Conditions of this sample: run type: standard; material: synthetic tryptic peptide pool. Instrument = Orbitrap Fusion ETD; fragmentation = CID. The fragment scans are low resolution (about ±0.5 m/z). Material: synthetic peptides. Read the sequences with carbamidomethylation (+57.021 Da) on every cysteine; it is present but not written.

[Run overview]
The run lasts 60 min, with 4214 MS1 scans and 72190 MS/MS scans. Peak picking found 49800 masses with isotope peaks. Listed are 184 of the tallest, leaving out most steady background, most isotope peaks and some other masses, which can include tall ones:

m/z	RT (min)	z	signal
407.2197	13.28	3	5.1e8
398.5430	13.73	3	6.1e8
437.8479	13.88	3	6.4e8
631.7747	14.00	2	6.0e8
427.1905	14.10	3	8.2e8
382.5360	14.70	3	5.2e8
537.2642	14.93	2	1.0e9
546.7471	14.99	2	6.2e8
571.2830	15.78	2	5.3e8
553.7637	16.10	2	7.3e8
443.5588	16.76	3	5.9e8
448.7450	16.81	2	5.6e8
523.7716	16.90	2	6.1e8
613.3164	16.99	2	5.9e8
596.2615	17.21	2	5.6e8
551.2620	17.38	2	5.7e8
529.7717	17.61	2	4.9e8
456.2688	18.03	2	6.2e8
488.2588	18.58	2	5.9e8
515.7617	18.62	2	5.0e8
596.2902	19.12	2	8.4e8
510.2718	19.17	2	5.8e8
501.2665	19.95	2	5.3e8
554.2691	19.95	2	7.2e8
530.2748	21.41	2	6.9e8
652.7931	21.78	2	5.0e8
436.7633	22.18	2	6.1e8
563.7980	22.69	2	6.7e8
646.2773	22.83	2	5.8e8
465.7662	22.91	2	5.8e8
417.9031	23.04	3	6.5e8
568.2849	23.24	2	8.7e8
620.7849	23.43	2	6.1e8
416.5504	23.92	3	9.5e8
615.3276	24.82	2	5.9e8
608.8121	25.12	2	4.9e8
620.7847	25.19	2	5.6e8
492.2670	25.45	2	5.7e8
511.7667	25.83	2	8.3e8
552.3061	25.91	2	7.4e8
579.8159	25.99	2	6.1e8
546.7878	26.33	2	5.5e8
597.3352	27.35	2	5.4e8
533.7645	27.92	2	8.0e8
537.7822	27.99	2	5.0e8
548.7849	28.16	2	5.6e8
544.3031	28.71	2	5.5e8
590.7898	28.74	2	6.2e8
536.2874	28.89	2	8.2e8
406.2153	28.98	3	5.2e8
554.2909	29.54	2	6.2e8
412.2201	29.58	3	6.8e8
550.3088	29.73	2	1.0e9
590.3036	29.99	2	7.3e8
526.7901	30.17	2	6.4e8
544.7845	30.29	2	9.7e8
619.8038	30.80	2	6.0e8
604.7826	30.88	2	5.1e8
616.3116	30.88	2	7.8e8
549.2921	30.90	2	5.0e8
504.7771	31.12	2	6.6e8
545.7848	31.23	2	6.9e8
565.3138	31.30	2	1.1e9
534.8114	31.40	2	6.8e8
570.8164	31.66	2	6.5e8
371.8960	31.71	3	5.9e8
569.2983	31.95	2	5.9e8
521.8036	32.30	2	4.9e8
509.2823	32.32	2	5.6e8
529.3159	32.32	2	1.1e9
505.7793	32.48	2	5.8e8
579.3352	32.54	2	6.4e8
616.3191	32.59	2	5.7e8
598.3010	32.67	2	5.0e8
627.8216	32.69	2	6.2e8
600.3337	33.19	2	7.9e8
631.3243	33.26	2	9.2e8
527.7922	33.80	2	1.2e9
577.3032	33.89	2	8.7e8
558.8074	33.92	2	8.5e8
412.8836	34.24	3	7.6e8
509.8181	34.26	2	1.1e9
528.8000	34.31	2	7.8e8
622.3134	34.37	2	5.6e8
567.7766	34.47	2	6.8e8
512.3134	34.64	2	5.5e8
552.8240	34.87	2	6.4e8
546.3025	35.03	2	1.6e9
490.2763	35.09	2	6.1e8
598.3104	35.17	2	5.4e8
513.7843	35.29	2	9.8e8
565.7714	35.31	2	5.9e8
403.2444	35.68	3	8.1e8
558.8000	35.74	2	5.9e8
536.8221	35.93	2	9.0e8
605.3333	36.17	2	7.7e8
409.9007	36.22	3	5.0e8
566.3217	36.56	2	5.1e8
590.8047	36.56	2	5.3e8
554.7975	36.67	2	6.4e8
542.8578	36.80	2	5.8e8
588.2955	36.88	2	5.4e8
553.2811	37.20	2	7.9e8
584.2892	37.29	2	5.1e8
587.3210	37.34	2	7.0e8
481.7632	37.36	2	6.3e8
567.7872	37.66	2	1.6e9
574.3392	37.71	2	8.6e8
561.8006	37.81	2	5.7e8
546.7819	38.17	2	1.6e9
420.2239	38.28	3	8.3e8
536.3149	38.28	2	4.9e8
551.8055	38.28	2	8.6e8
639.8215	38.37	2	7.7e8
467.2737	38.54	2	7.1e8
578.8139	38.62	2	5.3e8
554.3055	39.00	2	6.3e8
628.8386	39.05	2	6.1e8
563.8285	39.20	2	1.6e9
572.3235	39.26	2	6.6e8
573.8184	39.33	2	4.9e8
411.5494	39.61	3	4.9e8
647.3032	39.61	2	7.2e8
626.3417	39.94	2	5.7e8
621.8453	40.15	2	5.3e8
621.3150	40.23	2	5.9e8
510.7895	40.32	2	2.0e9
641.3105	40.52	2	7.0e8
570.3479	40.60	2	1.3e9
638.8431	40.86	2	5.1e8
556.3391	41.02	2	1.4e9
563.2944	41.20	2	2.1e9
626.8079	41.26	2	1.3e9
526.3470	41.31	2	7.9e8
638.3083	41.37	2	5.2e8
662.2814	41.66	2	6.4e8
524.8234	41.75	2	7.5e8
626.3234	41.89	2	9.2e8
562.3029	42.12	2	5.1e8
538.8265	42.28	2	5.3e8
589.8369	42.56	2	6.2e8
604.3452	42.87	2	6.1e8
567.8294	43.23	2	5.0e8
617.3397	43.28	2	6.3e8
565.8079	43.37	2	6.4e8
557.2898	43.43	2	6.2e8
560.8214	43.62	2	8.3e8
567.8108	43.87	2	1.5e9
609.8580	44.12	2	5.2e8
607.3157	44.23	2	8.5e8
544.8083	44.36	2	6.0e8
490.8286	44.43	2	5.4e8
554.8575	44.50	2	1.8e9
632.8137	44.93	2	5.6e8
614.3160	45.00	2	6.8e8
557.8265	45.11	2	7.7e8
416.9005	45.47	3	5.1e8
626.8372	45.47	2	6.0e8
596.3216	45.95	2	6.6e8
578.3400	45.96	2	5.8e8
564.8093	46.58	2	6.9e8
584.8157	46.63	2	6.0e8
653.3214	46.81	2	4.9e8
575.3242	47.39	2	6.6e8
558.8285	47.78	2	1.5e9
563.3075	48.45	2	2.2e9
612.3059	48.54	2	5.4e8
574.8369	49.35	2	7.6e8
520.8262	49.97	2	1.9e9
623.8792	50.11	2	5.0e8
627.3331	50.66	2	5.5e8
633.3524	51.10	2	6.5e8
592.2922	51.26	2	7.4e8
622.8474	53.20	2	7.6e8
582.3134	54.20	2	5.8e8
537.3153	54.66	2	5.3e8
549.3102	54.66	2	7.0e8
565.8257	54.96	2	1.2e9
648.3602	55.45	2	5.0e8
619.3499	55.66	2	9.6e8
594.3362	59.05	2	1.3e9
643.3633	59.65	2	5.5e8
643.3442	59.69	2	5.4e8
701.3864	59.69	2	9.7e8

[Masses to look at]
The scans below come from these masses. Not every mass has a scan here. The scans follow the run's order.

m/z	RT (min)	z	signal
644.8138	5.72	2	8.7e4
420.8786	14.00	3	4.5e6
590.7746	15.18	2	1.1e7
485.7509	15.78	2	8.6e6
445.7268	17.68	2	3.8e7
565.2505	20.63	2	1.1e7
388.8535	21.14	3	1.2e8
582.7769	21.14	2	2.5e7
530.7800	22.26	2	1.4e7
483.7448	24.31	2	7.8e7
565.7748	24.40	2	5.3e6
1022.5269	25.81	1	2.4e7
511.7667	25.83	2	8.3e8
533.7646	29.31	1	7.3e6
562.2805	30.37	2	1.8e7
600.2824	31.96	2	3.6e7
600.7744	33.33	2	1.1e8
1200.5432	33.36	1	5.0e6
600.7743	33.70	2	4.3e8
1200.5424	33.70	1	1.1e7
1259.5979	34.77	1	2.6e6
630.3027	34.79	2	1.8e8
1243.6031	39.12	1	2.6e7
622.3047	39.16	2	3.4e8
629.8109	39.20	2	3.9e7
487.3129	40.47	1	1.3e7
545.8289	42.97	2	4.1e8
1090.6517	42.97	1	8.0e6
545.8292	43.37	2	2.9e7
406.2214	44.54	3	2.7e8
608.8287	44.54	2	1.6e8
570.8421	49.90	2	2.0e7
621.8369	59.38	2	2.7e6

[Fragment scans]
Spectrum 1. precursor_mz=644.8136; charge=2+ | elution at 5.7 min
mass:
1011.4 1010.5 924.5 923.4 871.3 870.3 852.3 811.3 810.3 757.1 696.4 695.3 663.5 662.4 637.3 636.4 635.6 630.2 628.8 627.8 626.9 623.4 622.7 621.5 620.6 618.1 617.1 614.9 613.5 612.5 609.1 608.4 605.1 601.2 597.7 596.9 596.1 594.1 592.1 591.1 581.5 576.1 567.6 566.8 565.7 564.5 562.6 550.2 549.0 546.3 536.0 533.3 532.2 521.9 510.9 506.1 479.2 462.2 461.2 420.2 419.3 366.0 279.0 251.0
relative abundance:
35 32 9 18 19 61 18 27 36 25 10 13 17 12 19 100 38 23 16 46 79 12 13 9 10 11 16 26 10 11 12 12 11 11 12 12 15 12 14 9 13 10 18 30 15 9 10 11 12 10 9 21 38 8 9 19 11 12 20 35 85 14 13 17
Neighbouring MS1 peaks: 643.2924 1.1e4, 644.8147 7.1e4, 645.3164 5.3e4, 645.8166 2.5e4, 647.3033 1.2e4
Match: DYSLDYLPFR
Confidence in the match: 99%
Explained peaks:
419.3 y3
870.3 b7
635.6 p-H2O 2+
532.2 y4
810.3 y6
1010.5 y8
871.3 b7 isotope
923.4 y7
852.3 b7-H2O
251.0 a2
366.0 b3
695.3 y5
279.0 b2
594.1 b5
479.2 b4
576.1 b5-H2O
924.5 y7 isotope

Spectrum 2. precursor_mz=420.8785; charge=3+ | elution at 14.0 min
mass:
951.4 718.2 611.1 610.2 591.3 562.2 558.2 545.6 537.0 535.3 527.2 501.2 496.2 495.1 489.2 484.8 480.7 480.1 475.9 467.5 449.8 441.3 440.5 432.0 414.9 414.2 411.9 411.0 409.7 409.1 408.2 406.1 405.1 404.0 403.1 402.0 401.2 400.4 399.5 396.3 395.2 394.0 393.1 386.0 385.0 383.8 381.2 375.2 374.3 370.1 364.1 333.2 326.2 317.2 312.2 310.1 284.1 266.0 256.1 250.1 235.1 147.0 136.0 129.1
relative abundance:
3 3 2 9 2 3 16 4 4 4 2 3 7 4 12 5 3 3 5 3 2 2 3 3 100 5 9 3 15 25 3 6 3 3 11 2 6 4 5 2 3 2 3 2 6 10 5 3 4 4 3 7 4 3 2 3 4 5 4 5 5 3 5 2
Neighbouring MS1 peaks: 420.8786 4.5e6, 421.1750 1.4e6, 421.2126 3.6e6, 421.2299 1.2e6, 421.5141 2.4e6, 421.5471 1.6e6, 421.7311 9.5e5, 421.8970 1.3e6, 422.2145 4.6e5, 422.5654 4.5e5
Match: [Acetyl]-KIHTEDNAYK
Confidence in the match: 85%
Explained peaks:
414.9 p-H2O 3+
558.2 b9 2+
489.2 y8 2+
403.1 b3-H2O
383.8 b6 2+
411.9 y7-H2O 2+ or y7-NH3 2+
610.2 y5
381.2 y3
136.0 Imm-Y
495.1 y4
370.1 y6 2+
284.1 b2
310.1 y2
404.0 b3-H2O isotope
393.1 a3
147.0 y1
951.4 b8
611.1 y5 isotope

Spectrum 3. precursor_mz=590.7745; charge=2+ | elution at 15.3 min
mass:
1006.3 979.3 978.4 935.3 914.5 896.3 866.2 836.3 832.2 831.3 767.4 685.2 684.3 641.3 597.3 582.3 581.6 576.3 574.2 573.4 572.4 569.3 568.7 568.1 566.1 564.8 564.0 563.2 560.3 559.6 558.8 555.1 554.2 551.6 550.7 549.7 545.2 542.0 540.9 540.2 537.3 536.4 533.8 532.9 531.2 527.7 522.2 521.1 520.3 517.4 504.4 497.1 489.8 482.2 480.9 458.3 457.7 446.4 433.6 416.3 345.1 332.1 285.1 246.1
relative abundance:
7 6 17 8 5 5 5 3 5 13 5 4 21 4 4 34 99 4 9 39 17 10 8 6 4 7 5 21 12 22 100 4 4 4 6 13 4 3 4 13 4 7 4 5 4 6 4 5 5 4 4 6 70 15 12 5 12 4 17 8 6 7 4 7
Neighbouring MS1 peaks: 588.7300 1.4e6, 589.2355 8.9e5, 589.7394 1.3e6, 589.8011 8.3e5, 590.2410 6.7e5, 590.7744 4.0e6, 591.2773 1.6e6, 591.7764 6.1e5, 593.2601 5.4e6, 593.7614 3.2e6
Match: TTFM[Oxidation]SDHVAR
Confidence in the match: 99%
Explained peaks:
581.6 p-H2O 2+
489.8 y8 2+
684.3 y6
978.4 y8
482.2 y4
540.2 y9 2+
831.3 y7
480.9 y8-H2O 2+
935.3 b8
246.1 y2
1006.3 b9
332.1 b3-H2O
979.3 y8 isotope
345.1 y3
497.1 b4
832.2 y7 isotope
685.2 y6 isotope
597.3 y5
566.1 b5-H2O
836.3 b7

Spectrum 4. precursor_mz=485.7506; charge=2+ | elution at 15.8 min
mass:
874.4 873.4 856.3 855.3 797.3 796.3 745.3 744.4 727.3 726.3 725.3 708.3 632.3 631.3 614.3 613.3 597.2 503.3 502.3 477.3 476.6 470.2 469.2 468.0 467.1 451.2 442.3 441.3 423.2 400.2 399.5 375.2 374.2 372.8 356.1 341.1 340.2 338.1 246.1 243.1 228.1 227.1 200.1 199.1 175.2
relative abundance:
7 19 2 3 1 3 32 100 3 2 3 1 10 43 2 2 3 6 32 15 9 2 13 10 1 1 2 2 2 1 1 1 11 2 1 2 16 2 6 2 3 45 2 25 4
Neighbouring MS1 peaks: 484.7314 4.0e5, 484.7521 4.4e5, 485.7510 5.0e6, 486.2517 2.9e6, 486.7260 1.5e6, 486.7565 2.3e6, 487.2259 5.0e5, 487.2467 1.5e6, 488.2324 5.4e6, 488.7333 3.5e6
Match: PELEQQAR
Confidence in the match: 99%
Explained peaks:
744.4 y6
227.1 b2
631.3 y5
502.3 y4
745.3 y6 isotope
199.1 a2
873.4 y7
340.2 b3
469.2 b4
374.2 y3
632.3 y5 isotope
476.6 p-H2O 2+
874.4 y7 isotope
246.1 y2
503.3 y4 isotope
175.2 y1
597.2 b5
855.3 y7-H2O
796.3 b7
725.3 b6
727.3 y6-NH3
441.3 a4
470.2 b4 isotope
375.2 y3 isotope
797.3 b7 isotope

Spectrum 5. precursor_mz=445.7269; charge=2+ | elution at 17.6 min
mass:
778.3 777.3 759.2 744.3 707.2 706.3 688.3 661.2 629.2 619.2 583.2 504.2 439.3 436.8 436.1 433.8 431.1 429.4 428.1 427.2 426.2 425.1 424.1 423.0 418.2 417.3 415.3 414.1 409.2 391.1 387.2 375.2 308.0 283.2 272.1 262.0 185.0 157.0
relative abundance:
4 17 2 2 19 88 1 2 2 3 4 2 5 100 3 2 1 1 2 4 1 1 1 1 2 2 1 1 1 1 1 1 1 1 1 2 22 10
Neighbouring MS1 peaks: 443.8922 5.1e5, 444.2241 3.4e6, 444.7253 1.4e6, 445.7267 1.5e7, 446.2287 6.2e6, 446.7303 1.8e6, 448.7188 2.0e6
Match: AISDELDK
Confidence in the match: 99%
Explained peaks:
436.8 p-H2O 2+
706.3 y6
185.0 b2
707.2 y6 isotope
157.0 a2
619.2 y5
504.2 y4
744.3 b7
387.2 b4
375.2 y3

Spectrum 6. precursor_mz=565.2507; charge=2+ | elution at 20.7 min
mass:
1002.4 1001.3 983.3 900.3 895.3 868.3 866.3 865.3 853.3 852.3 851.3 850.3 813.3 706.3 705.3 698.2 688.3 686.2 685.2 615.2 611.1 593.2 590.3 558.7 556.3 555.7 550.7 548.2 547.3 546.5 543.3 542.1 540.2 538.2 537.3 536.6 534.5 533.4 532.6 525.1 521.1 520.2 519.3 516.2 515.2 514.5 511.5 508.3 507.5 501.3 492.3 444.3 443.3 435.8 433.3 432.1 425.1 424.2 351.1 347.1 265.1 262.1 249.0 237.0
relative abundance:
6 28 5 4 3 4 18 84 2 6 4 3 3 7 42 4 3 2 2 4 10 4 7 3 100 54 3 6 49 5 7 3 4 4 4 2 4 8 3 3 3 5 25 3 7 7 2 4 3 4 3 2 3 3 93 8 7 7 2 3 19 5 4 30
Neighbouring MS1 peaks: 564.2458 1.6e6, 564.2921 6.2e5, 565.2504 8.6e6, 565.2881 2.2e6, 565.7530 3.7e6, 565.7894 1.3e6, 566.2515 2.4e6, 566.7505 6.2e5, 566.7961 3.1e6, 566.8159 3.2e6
Match: TYCDASGLSR
Confidence in the match: 99%
Explained peaks:
556.3 p-H2O 2+
433.3 y8 2+
865.3 y8
705.3 y7
237.0 a2
519.3 y5
265.1 b2
866.3 y8 isotope
611.1 b5
432.1 y4
425.1 b3
706.3 y7 isotope
590.3 y6
520.2 y5 isotope
262.1 y2
540.2 b4
501.3 y5-H2O
868.3 b8
698.2 b6
688.3 y7-NH3
850.3 b8-H2O

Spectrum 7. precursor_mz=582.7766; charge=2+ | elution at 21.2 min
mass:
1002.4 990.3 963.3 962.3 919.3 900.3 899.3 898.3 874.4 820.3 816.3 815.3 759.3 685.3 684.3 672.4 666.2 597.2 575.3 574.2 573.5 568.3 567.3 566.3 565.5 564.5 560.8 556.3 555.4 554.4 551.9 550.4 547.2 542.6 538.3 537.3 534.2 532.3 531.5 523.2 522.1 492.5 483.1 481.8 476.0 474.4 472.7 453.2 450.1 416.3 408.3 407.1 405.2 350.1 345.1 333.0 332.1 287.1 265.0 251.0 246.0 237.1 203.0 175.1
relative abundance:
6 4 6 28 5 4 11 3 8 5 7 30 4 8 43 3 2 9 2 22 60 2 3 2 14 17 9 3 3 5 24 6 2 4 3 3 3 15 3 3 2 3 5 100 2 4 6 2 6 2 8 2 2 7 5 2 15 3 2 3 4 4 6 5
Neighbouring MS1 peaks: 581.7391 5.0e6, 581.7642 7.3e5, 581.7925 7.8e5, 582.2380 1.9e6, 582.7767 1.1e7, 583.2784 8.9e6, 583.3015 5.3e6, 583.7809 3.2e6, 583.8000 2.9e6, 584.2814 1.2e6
Relative to scan 3, the neutral mass is about 16.00 Da lighter. Shared peaks include that scan's y2, y3, y5 and y6. Moved by the same mass: scan 3's b7 to 820.3, b8 to 919.3, b9 to 990.3, y7 to 815.3, y8 to 962.3.
Match: TTFMSDHVAR
Confidence in the match: 99%
Explained peaks:
481.8 y8 2+
573.5 p-H2O 2+
684.3 y6
815.3 y7
962.3 y8
332.1 b3-H2O
532.3 y9 2+
597.2 y5
685.3 y6 isotope
816.3 y7 isotope
350.1 b3
963.3 y8 isotope
203.0 b2
919.3 b8
820.3 b7
345.1 y3
246.0 y2
990.3 b9
666.2 y6-H2O
453.2 a4

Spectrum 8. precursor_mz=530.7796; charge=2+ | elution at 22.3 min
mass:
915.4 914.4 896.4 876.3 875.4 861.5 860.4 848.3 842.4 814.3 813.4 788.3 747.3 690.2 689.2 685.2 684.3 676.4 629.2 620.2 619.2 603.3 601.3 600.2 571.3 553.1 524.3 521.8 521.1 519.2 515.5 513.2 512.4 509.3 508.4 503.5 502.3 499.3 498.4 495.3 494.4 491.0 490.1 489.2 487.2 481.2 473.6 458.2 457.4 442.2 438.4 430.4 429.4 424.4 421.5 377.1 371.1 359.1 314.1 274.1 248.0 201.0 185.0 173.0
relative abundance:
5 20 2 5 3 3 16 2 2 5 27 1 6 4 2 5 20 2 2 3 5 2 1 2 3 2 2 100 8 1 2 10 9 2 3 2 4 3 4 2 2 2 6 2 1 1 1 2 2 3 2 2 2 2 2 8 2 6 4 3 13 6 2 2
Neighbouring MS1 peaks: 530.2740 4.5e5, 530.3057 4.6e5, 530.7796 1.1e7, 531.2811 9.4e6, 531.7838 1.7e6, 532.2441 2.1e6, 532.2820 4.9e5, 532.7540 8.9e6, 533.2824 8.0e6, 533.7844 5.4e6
Match: AELKEIETQ
Confidence in the match: 99%
Explained peaks:
521.8 p-H2O 2+
813.4 b7
914.4 b8
684.3 b6
860.4 y7
248.0 y2
377.1 y3
359.1 y3-H2O
490.1 y4
747.3 y6
201.0 b2
915.4 b8 isotope
814.3 b7 isotope
685.2 b6 isotope
619.2 y5
314.1 b3
861.5 y7 isotope
571.3 b5
442.2 b4
896.4 b8-H2O
495.3 y8 2+
491.0 y4 isotope

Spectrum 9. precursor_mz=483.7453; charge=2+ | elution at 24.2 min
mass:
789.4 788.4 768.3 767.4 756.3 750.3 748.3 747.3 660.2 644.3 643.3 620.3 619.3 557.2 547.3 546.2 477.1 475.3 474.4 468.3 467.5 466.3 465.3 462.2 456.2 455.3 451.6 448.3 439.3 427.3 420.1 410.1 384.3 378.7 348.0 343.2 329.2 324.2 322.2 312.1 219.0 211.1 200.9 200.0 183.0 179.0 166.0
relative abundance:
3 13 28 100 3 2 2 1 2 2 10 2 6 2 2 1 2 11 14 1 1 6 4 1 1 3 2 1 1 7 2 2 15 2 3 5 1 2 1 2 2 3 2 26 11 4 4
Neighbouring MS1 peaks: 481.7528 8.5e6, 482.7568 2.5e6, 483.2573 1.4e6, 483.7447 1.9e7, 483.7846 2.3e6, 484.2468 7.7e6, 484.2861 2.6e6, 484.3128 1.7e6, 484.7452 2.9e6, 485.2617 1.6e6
Match: AQPLHLQC
Confidence in the match: 99%
Explained peaks:
767.4 y6
768.3 y6 isotope
200.0 b2
384.3 y6 2+
474.4 p-H2O 2+
788.4 b7
183.0 b2-NH3
643.3 b6-NH3
179.0 y1
789.4 b7 isotope
644.3 b6-NH3 isotope
557.2 y4

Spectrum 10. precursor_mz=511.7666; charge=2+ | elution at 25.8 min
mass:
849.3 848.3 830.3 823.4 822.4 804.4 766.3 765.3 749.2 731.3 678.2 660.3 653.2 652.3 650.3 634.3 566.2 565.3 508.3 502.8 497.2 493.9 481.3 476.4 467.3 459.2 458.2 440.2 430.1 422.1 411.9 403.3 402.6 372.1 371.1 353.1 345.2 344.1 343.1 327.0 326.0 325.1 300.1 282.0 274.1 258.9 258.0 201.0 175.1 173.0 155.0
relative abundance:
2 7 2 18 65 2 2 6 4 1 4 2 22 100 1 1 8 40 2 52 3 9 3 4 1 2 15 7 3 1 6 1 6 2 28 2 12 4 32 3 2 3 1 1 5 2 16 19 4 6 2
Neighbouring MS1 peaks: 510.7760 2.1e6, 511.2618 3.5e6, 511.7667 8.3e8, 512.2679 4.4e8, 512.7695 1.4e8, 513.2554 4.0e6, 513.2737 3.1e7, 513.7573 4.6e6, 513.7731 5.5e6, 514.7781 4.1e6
Match: AEGLSGYAVR
Confidence in the match: 99%
Explained peaks:
652.3 y6
822.4 y8
502.8 p-H2O 2+
565.3 y5
343.1 a4
371.1 b4
653.2 y6 isotope
201.0 b2
823.4 y8 isotope
258.0 b3
458.2 b5
345.2 y3
566.2 y5 isotope
440.2 b5-H2O
848.3 b9
173.0 a2
765.3 y7
274.1 y2
678.2 b7
175.1 y1
749.2 b8
430.1 a5
497.2 b6-H2O
508.3 y4
372.1 b4 isotope
660.3 b7-H2O
353.1 b4-H2O
766.3 y7 isotope
804.4 y8-H2O
830.3 b9-H2O
459.2 b5 isotope
849.3 b9 isotope
731.3 b8-H2O

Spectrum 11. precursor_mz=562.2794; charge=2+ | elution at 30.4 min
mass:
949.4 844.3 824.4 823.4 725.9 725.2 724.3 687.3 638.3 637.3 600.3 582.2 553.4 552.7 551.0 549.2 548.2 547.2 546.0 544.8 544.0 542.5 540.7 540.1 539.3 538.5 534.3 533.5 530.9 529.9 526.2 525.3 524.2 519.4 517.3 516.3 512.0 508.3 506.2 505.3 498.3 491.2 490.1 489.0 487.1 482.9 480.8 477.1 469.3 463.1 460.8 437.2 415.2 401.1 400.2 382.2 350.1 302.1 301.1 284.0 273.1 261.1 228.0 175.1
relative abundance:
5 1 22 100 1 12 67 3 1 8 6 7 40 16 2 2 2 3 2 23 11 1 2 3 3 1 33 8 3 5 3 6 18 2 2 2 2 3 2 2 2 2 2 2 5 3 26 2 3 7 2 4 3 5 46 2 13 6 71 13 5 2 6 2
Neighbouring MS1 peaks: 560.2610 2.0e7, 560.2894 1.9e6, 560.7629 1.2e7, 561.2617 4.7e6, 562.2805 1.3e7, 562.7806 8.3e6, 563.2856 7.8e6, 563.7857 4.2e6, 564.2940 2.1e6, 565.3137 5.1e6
Match: YHVSISFDR
Confidence in the match: 99%
Explained peaks:
823.4 y7
301.1 b2
724.3 y6
400.2 b3
553.4 p-H2O 2+
480.8 y8 2+
824.4 y7 isotope
524.2 y4
284.0 b2-NH3
725.2 y6 isotope
637.3 y5
582.2 b5-H2O
525.3 y4 isotope
600.3 b5
487.1 b4
949.4 b8
401.1 b3 isotope
437.2 y3
687.3 b6
469.3 b4-H2O
175.1 y1
638.3 y5 isotope

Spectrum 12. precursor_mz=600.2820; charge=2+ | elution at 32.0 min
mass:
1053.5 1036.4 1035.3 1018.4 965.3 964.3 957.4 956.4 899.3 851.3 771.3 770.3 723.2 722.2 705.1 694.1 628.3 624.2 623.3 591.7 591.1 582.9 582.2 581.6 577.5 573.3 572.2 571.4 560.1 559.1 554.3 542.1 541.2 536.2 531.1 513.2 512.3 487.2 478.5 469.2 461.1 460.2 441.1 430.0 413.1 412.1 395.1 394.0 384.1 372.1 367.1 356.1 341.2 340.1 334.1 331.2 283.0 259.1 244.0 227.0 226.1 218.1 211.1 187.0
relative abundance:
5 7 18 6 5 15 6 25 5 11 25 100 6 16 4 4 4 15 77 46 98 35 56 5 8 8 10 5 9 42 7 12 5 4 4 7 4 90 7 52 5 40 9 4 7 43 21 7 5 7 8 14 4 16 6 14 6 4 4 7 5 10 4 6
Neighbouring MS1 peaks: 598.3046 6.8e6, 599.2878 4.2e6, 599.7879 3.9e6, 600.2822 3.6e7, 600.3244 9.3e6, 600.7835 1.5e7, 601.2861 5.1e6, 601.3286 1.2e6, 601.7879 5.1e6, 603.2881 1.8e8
Match: ENGEFYELAK
Confidence in the match: 99%
Explained peaks:
770.3 y6
591.1 p-H2O 2+
623.3 y5
412.1 b4-H2O
559.1 b5-H2O
460.2 y4
956.4 y8
771.3 y6 isotope
1035.3 b9-H2O
722.2 b6-H2O
624.2 y5 isotope
964.3 b8-H2O
331.2 y3
851.3 b7-H2O
218.1 y2
441.1 y7-H2O 2+
227.0 b2-NH3
957.4 y8 isotope
283.0 b3-H2O
226.1 b2-H2O
899.3 y7
461.1 y4 isotope
430.0 b4
244.0 b2

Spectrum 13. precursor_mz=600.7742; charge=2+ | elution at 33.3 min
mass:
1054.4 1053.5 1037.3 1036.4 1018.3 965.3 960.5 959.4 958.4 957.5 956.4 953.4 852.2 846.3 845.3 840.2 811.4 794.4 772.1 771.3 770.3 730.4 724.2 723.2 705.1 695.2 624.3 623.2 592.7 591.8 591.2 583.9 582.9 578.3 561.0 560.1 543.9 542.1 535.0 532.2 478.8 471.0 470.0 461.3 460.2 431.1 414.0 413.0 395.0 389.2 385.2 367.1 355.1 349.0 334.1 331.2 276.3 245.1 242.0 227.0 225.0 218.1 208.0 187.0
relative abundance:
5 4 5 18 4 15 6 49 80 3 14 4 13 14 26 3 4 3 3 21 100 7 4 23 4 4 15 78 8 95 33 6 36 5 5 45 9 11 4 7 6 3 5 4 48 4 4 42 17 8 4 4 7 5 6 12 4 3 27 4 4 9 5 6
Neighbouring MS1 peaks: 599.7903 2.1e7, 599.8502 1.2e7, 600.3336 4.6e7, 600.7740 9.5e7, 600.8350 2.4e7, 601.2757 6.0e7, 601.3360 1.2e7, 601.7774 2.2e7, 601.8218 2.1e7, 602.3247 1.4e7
Compared with scan 12, this peptide measures about 0.98 Da heavier. Recurring here: that scan's y2, y3, y4, y5, y6 and y8.
Match: EN[Deamidated]GEFYELAK
Confidence in the match: 98%
Explained peaks:
770.3 y6
591.8 p-H2O 2+
623.2 y5
460.2 y4
560.1 b5-H2O
413.0 b4-H2O
723.2 b6-H2O
771.3 y6 isotope
1036.4 b9-H2O
624.3 y5 isotope
965.3 b8-H2O
956.4 y8
852.2 b7-H2O
331.2 y3
218.1 y2
478.8 y8 2+
561.0 b5-H2O isotope
461.3 y4 isotope
1053.5 y9-H2O
227.0 b2-H2O
431.1 b4
957.5 y8 isotope
245.1 b2

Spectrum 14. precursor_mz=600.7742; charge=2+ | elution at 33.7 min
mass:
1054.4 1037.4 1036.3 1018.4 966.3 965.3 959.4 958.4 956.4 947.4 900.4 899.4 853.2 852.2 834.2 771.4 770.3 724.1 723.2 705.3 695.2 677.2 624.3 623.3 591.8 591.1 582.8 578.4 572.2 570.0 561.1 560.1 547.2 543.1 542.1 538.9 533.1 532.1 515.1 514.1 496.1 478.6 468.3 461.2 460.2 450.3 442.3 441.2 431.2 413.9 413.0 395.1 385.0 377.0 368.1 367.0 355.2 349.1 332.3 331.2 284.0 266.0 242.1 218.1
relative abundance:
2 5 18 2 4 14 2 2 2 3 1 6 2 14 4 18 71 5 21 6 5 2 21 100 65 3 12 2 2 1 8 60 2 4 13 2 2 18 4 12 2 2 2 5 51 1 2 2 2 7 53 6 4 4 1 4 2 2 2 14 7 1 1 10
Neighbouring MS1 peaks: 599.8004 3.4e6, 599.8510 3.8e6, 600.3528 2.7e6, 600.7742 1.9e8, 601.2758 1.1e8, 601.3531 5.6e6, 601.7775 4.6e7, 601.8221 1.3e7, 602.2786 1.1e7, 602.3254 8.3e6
The same precursor as scan 13 and at about the same time. Shared peaks include scan 13's y2, y3, y4, y5 and y6.
Match: EN[Deamidated]GEFYELAK
Confidence in the match: 98%
Explained peaks:
623.3 y5
770.3 y6
591.8 p-H2O 2+
560.1 b5-H2O
413.0 b4-H2O
460.2 y4
624.3 y5 isotope
723.2 b6-H2O
771.4 y6 isotope
1036.3 b9-H2O
965.3 b8-H2O
331.2 y3
852.2 b7-H2O
218.1 y2
284.0 b3-H2O
413.9 b4-H2O isotope
899.4 y7
461.2 y4 isotope
724.1 b6-H2O isotope
442.3 y4-H2O
900.4 y7 isotope

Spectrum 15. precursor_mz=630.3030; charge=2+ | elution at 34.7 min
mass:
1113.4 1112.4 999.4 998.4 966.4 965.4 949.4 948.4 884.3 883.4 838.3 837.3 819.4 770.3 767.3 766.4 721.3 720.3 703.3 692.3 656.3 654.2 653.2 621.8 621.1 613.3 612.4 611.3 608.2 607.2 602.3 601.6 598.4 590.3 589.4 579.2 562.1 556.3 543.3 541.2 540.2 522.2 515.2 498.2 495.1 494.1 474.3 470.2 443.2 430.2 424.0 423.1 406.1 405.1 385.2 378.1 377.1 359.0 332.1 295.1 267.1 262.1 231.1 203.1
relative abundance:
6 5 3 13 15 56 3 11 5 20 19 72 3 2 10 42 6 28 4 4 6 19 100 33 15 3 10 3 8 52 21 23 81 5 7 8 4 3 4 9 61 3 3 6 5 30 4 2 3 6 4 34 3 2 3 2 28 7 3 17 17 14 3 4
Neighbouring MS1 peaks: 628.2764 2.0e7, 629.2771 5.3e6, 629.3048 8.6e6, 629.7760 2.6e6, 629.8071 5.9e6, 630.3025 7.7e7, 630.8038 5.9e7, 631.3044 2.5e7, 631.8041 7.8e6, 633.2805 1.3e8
Match: M[Oxidation]FQAILYDDK
Confidence in the match: 99%
Explained peaks:
653.2 y5
837.3 y7
540.2 y4
965.4 y8
607.2 b5
766.4 y6
423.1 b3
494.1 b4
720.3 b6
377.1 y3
883.4 b7
838.3 y7 isotope
654.2 y5 isotope
267.1 a2
295.1 b2
966.4 y8 isotope
621.1 p-H2O 2+
262.1 y2
998.4 b8
948.4 y8-NH3
767.3 y6 isotope
541.2 y4 isotope
579.2 a5
608.2 b5 isotope
359.0 y3-H2O
721.3 b6 isotope
1113.4 b9
1112.4 y9
495.1 b4 isotope
884.3 b7 isotope
703.3 b6-NH3
692.3 a6
424.0 b3 isotope
999.4 b8 isotope
406.1 b3-NH3
819.4 y7-H2O
522.2 y4-H2O
949.4 y8-NH3 isotope
378.1 y3 isotope
405.1 b3-H2O

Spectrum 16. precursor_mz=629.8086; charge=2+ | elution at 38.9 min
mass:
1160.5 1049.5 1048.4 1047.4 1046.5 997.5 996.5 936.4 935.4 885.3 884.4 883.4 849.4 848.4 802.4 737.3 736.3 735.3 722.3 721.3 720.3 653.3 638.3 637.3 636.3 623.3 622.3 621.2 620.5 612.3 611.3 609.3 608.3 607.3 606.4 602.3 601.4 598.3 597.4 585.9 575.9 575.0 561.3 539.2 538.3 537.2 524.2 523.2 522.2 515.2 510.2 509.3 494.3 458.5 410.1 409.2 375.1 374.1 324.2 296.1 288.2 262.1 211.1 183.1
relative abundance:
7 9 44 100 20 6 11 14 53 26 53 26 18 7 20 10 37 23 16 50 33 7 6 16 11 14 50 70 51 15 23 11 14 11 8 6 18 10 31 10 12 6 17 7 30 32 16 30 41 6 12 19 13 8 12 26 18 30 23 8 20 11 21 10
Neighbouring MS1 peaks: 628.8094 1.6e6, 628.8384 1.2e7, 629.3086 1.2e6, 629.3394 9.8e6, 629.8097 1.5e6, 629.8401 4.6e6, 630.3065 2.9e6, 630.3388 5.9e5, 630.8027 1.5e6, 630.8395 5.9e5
Match: FNFLEQAFDK
Confidence in the match: 45%
Other contenders: PPDPDNTFLSR (5%)
Different peptides fit this precursor.
Explained peaks, assuming the first:
621.2 p-H2O 2+
522.2 b4
409.2 y3 or b3
608.3 y5
494.3 a4
262.1 y2 or b2

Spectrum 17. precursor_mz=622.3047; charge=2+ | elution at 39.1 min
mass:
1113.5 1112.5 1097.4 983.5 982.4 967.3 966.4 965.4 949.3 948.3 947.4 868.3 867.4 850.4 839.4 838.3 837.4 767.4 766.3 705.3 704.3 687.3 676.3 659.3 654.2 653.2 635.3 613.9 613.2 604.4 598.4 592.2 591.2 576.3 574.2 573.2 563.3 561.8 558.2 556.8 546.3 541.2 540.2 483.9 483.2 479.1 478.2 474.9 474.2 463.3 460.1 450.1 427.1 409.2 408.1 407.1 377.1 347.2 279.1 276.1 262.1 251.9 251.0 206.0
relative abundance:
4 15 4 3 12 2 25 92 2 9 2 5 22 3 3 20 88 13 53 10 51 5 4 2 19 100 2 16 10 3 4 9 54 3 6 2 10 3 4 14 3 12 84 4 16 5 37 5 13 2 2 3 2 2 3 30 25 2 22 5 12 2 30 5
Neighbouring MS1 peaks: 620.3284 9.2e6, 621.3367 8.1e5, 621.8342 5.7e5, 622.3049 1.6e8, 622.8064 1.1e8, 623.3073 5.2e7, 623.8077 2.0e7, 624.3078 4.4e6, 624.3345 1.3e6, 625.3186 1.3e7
Compared with scan 15, this peptide measures about 16.00 Da lighter. Recurring here: scan 15's y2, y3, y4, y5, y6, y7, y8 and y9. Moved by the same mass: scan 15's b2 to 279.1, b3 to 407.1, b4 to 478.2, b5 to 591.2, b6 to 704.3.
Match: MFQAILYDDK
Confidence in the match: 99%
Explained peaks:
653.2 y5
965.4 y8
837.4 y7
540.2 y4
591.2 b5
766.3 y6
704.3 b6
478.2 b4
407.1 b3
251.0 a2
377.1 y3
966.4 y8 isotope
279.1 b2
867.4 b7
838.3 y7 isotope
654.2 y5 isotope
483.2 y8 2+
1112.5 y9
556.8 y9 2+
474.2 y8-H2O 2+
767.4 y6 isotope
541.2 y4 isotope
982.4 b8
262.1 y2
563.3 a5
613.2 p-H2O 2+
705.3 b6 isotope
948.3 y8-NH3
592.2 b5 isotope
574.2 b5-NH3
479.1 b4 isotope
687.3 b6-NH3
868.3 b7 isotope
1113.5 y9 isotope
676.3 a6
1097.4 b9
983.5 b8 isotope
408.1 b3 isotope
450.1 a4
850.4 b7-NH3
949.3 y8-NH3 isotope
947.4 y8-H2O
635.3 y5-H2O
573.2 b5-H2O
460.1 b4-H2O

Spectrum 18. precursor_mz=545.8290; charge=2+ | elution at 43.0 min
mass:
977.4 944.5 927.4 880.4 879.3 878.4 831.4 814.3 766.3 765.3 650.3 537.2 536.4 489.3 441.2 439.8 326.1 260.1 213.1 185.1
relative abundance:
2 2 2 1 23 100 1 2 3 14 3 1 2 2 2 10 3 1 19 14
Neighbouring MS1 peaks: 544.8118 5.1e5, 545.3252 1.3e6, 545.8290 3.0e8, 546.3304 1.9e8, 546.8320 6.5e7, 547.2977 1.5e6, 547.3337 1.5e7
Match: LVLDNYILK
Confidence in the match: 99%
Explained peaks:
878.4 y7
879.3 y7 isotope
213.1 b2
185.1 a2
765.3 y6
439.8 y7 2+
650.3 y5
766.3 y6 isotope
326.1 b3
944.5 b8
441.2 b4
814.3 b7-NH3
927.4 b8-NH3
260.1 y2
831.4 b7

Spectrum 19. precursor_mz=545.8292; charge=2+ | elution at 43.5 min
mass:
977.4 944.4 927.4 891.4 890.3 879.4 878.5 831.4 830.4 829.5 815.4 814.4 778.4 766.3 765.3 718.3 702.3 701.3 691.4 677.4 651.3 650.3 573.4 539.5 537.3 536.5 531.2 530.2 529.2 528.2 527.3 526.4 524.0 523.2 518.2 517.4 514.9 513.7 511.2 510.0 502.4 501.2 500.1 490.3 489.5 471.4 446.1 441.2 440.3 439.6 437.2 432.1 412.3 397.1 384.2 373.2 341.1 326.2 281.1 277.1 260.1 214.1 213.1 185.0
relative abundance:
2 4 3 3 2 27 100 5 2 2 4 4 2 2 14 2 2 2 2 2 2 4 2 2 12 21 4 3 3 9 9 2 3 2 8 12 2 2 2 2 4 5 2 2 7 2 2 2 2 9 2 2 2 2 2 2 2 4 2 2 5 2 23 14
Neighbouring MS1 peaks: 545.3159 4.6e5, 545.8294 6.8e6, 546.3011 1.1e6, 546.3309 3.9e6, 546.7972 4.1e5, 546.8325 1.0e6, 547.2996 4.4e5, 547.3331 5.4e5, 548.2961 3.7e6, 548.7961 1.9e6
Same precursor as scan 18 and at about the same time. The peaks in common include scan 18's b3, b7, b8, y2, y5, y6, y7 and y7 2+.
Match: LVLDNYILK
Confidence in the match: 99%
Explained peaks:
878.5 y7
879.4 y7 isotope
213.1 b2
765.3 y6
185.0 a2
439.6 y7 2+
527.3 a5
260.1 y2
831.4 b7
944.4 b8
814.4 b7-NH3
650.3 y5
326.2 b3
927.4 b8-NH3
766.3 y6 isotope
977.4 y8
373.2 y3
651.3 y5 isotope
718.3 b6

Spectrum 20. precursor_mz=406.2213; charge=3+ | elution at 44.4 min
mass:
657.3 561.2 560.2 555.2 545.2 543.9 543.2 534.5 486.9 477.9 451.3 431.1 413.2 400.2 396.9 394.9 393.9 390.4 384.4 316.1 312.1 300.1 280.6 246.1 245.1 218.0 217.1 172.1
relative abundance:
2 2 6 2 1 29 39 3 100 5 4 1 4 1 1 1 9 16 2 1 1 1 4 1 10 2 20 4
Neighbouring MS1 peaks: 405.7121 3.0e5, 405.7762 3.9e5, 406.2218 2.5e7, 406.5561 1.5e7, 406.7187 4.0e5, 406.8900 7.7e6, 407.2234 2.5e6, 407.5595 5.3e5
Match: MLADLLFTHR
Confidence in the match: 99%
Explained peaks:
486.9 y8 2+
543.2 y9 2+
217.1 a2
245.1 b2
393.9 y6 2+ or b7-H2O 2+
560.2 y4
477.9 y8-H2O 2+
413.2 y3
451.3 y7 2+
280.6 y4 2+
657.3 b6
561.2 y4 isotope

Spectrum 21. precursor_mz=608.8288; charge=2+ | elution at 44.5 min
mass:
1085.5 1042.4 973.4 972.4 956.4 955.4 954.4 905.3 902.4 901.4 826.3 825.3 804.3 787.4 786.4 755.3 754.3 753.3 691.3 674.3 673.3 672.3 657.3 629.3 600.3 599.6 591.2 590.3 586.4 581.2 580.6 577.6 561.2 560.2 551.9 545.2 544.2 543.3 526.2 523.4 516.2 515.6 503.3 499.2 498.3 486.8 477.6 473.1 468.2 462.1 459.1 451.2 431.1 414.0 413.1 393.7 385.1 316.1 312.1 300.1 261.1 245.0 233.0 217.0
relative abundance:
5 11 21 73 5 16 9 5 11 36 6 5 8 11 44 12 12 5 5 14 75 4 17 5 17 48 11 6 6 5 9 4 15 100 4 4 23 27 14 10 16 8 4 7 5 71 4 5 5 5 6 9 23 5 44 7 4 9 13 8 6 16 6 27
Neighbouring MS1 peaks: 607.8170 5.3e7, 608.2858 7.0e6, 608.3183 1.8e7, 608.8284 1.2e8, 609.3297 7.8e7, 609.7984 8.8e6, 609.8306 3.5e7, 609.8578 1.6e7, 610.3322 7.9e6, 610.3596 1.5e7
The same neutral mass as scan 20, at another charge and at about the same time. Recurring here: that scan's b2, b6, y3, y4, y7 2+, y8 2+ and y9 2+.
Match: MLADLLFTHR
Confidence in the match: 99%
Explained peaks:
560.2 y4
673.3 y5
972.4 y8
486.8 y8 2+
599.6 p-H2O 2+
413.1 y3
786.4 y6
901.4 y7
543.3 y9 2+
217.0 a2
431.1 b4
973.4 y8 isotope
657.3 b6
245.0 b2
516.2 a5
955.4 y8-NH3
561.2 y4 isotope
674.3 y5 isotope
526.2 b5-H2O
312.1 y2
1042.4 b9
787.4 y6 isotope
902.4 y7 isotope
316.1 b3
954.4 y8-H2O
451.2 y7 2+
804.3 b7
393.7 y6 2+
905.3 b8
1085.5 y9
956.4 y8-NH3 isotope
629.3 a6

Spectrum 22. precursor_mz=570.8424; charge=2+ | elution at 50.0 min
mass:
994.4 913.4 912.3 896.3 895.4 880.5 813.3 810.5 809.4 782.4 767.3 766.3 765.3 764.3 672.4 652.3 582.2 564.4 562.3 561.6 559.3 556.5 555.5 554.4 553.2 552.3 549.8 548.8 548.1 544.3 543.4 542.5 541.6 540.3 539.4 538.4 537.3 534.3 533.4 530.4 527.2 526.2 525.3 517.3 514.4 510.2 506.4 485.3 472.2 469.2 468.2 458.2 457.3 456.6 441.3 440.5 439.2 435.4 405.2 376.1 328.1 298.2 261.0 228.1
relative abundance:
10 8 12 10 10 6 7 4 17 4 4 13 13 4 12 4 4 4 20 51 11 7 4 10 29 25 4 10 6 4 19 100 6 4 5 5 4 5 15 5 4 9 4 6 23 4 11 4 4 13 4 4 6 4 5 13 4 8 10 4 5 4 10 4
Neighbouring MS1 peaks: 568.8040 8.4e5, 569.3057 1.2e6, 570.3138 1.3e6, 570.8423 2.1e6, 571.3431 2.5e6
Match: [Acetyl]-AFAHLSILVK
Confidence in the match: 85%
Explained peaks:
561.6 p-H2O 2+
514.4 y9 2+
809.4 y7
469.2 b4
672.4 y6
559.3 y5
261.0 b2
895.4 b8
405.2 y7 2+
994.4 b9
880.5 y8
764.3 b7-H2O
810.5 y7 isotope
582.2 b5
782.4 b7
228.1 y2-H2O
472.2 y4

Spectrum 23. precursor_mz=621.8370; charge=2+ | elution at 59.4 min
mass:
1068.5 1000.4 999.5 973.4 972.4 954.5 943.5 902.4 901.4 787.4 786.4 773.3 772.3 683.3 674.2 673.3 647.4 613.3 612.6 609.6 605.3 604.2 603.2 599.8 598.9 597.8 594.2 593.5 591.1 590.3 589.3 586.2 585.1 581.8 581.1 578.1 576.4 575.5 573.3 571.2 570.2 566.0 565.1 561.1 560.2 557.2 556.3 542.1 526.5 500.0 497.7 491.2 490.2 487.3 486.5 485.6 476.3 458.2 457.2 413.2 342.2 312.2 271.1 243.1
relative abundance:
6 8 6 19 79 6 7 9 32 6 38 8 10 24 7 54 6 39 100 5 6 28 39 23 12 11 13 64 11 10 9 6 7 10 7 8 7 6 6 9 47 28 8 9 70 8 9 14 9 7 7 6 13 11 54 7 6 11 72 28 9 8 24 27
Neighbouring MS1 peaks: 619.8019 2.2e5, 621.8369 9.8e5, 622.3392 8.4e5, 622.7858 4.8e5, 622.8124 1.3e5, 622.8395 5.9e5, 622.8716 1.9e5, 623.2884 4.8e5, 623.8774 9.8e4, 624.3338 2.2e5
Compared with scan 21, this peptide measures about 26.02 Da heavier. Recurring here: that scan's y2, y3, y4, y5, y6, y7 and y8. Shifted by that mass: scan 21's b2 to 271.1, b3 to 342.2, b4 to 457.2, b6 to 683.3.
Match: [Delta:H(2)C(2)]-MLADLLFTHR
Confidence in the match: 60%
Explained peaks:
612.6 p-H2O 2+
972.4 y8
457.2 b4
560.2 y4
673.3 y5
570.2 b5
786.4 y6
901.4 y7
413.2 y3
243.1 a2
683.3 b6
271.1 b2
973.4 y8 isotope
458.2 b4 isotope
571.2 b5 isotope
561.1 y4 isotope
902.4 y7 isotope
342.2 b3
312.2 y2
674.2 y5 isotope
787.4 y6 isotope
954.5 y8-H2O

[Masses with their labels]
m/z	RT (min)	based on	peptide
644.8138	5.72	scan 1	DYSLDYLPFR
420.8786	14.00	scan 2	[Acetyl]-KIHTEDNAYK
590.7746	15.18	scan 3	TTFM[Oxidation]SDHVAR
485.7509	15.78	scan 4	PELEQQAR
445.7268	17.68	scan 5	AISDELDK
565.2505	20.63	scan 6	TYCDASGLSR
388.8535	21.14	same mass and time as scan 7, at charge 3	TTFMSDHVAR
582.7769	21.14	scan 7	TTFMSDHVAR
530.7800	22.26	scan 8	AELKEIETQ
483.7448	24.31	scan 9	AQPLHLQC
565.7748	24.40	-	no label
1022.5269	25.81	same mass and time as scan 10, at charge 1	AEGLSGYAVR
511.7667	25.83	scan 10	AEGLSGYAVR
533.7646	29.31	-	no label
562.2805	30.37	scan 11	YHVSISFDR
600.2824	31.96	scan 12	ENGEFYELAK
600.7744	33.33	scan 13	EN[Deamidated]GEFYELAK
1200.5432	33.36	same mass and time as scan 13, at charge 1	EN[Deamidated]GEFYELAK
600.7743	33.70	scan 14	EN[Deamidated]GEFYELAK
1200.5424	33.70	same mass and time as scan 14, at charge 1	EN[Deamidated]GEFYELAK
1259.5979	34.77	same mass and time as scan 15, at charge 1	M[Oxidation]FQAILYDDK
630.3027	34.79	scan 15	M[Oxidation]FQAILYDDK
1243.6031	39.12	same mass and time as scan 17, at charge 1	MFQAILYDDK
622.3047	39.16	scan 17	MFQAILYDDK
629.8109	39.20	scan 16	FNFLEQAFDK (only a guess)
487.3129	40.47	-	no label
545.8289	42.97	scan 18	LVLDNYILK
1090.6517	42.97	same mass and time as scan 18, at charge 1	LVLDNYILK
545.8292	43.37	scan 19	LVLDNYILK
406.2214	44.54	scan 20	MLADLLFTHR
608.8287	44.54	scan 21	MLADLLFTHR
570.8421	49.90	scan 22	[Acetyl]-AFAHLSILVK
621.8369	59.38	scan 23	[Delta:H(2)C(2)]-MLADLLFTHR (uncertain)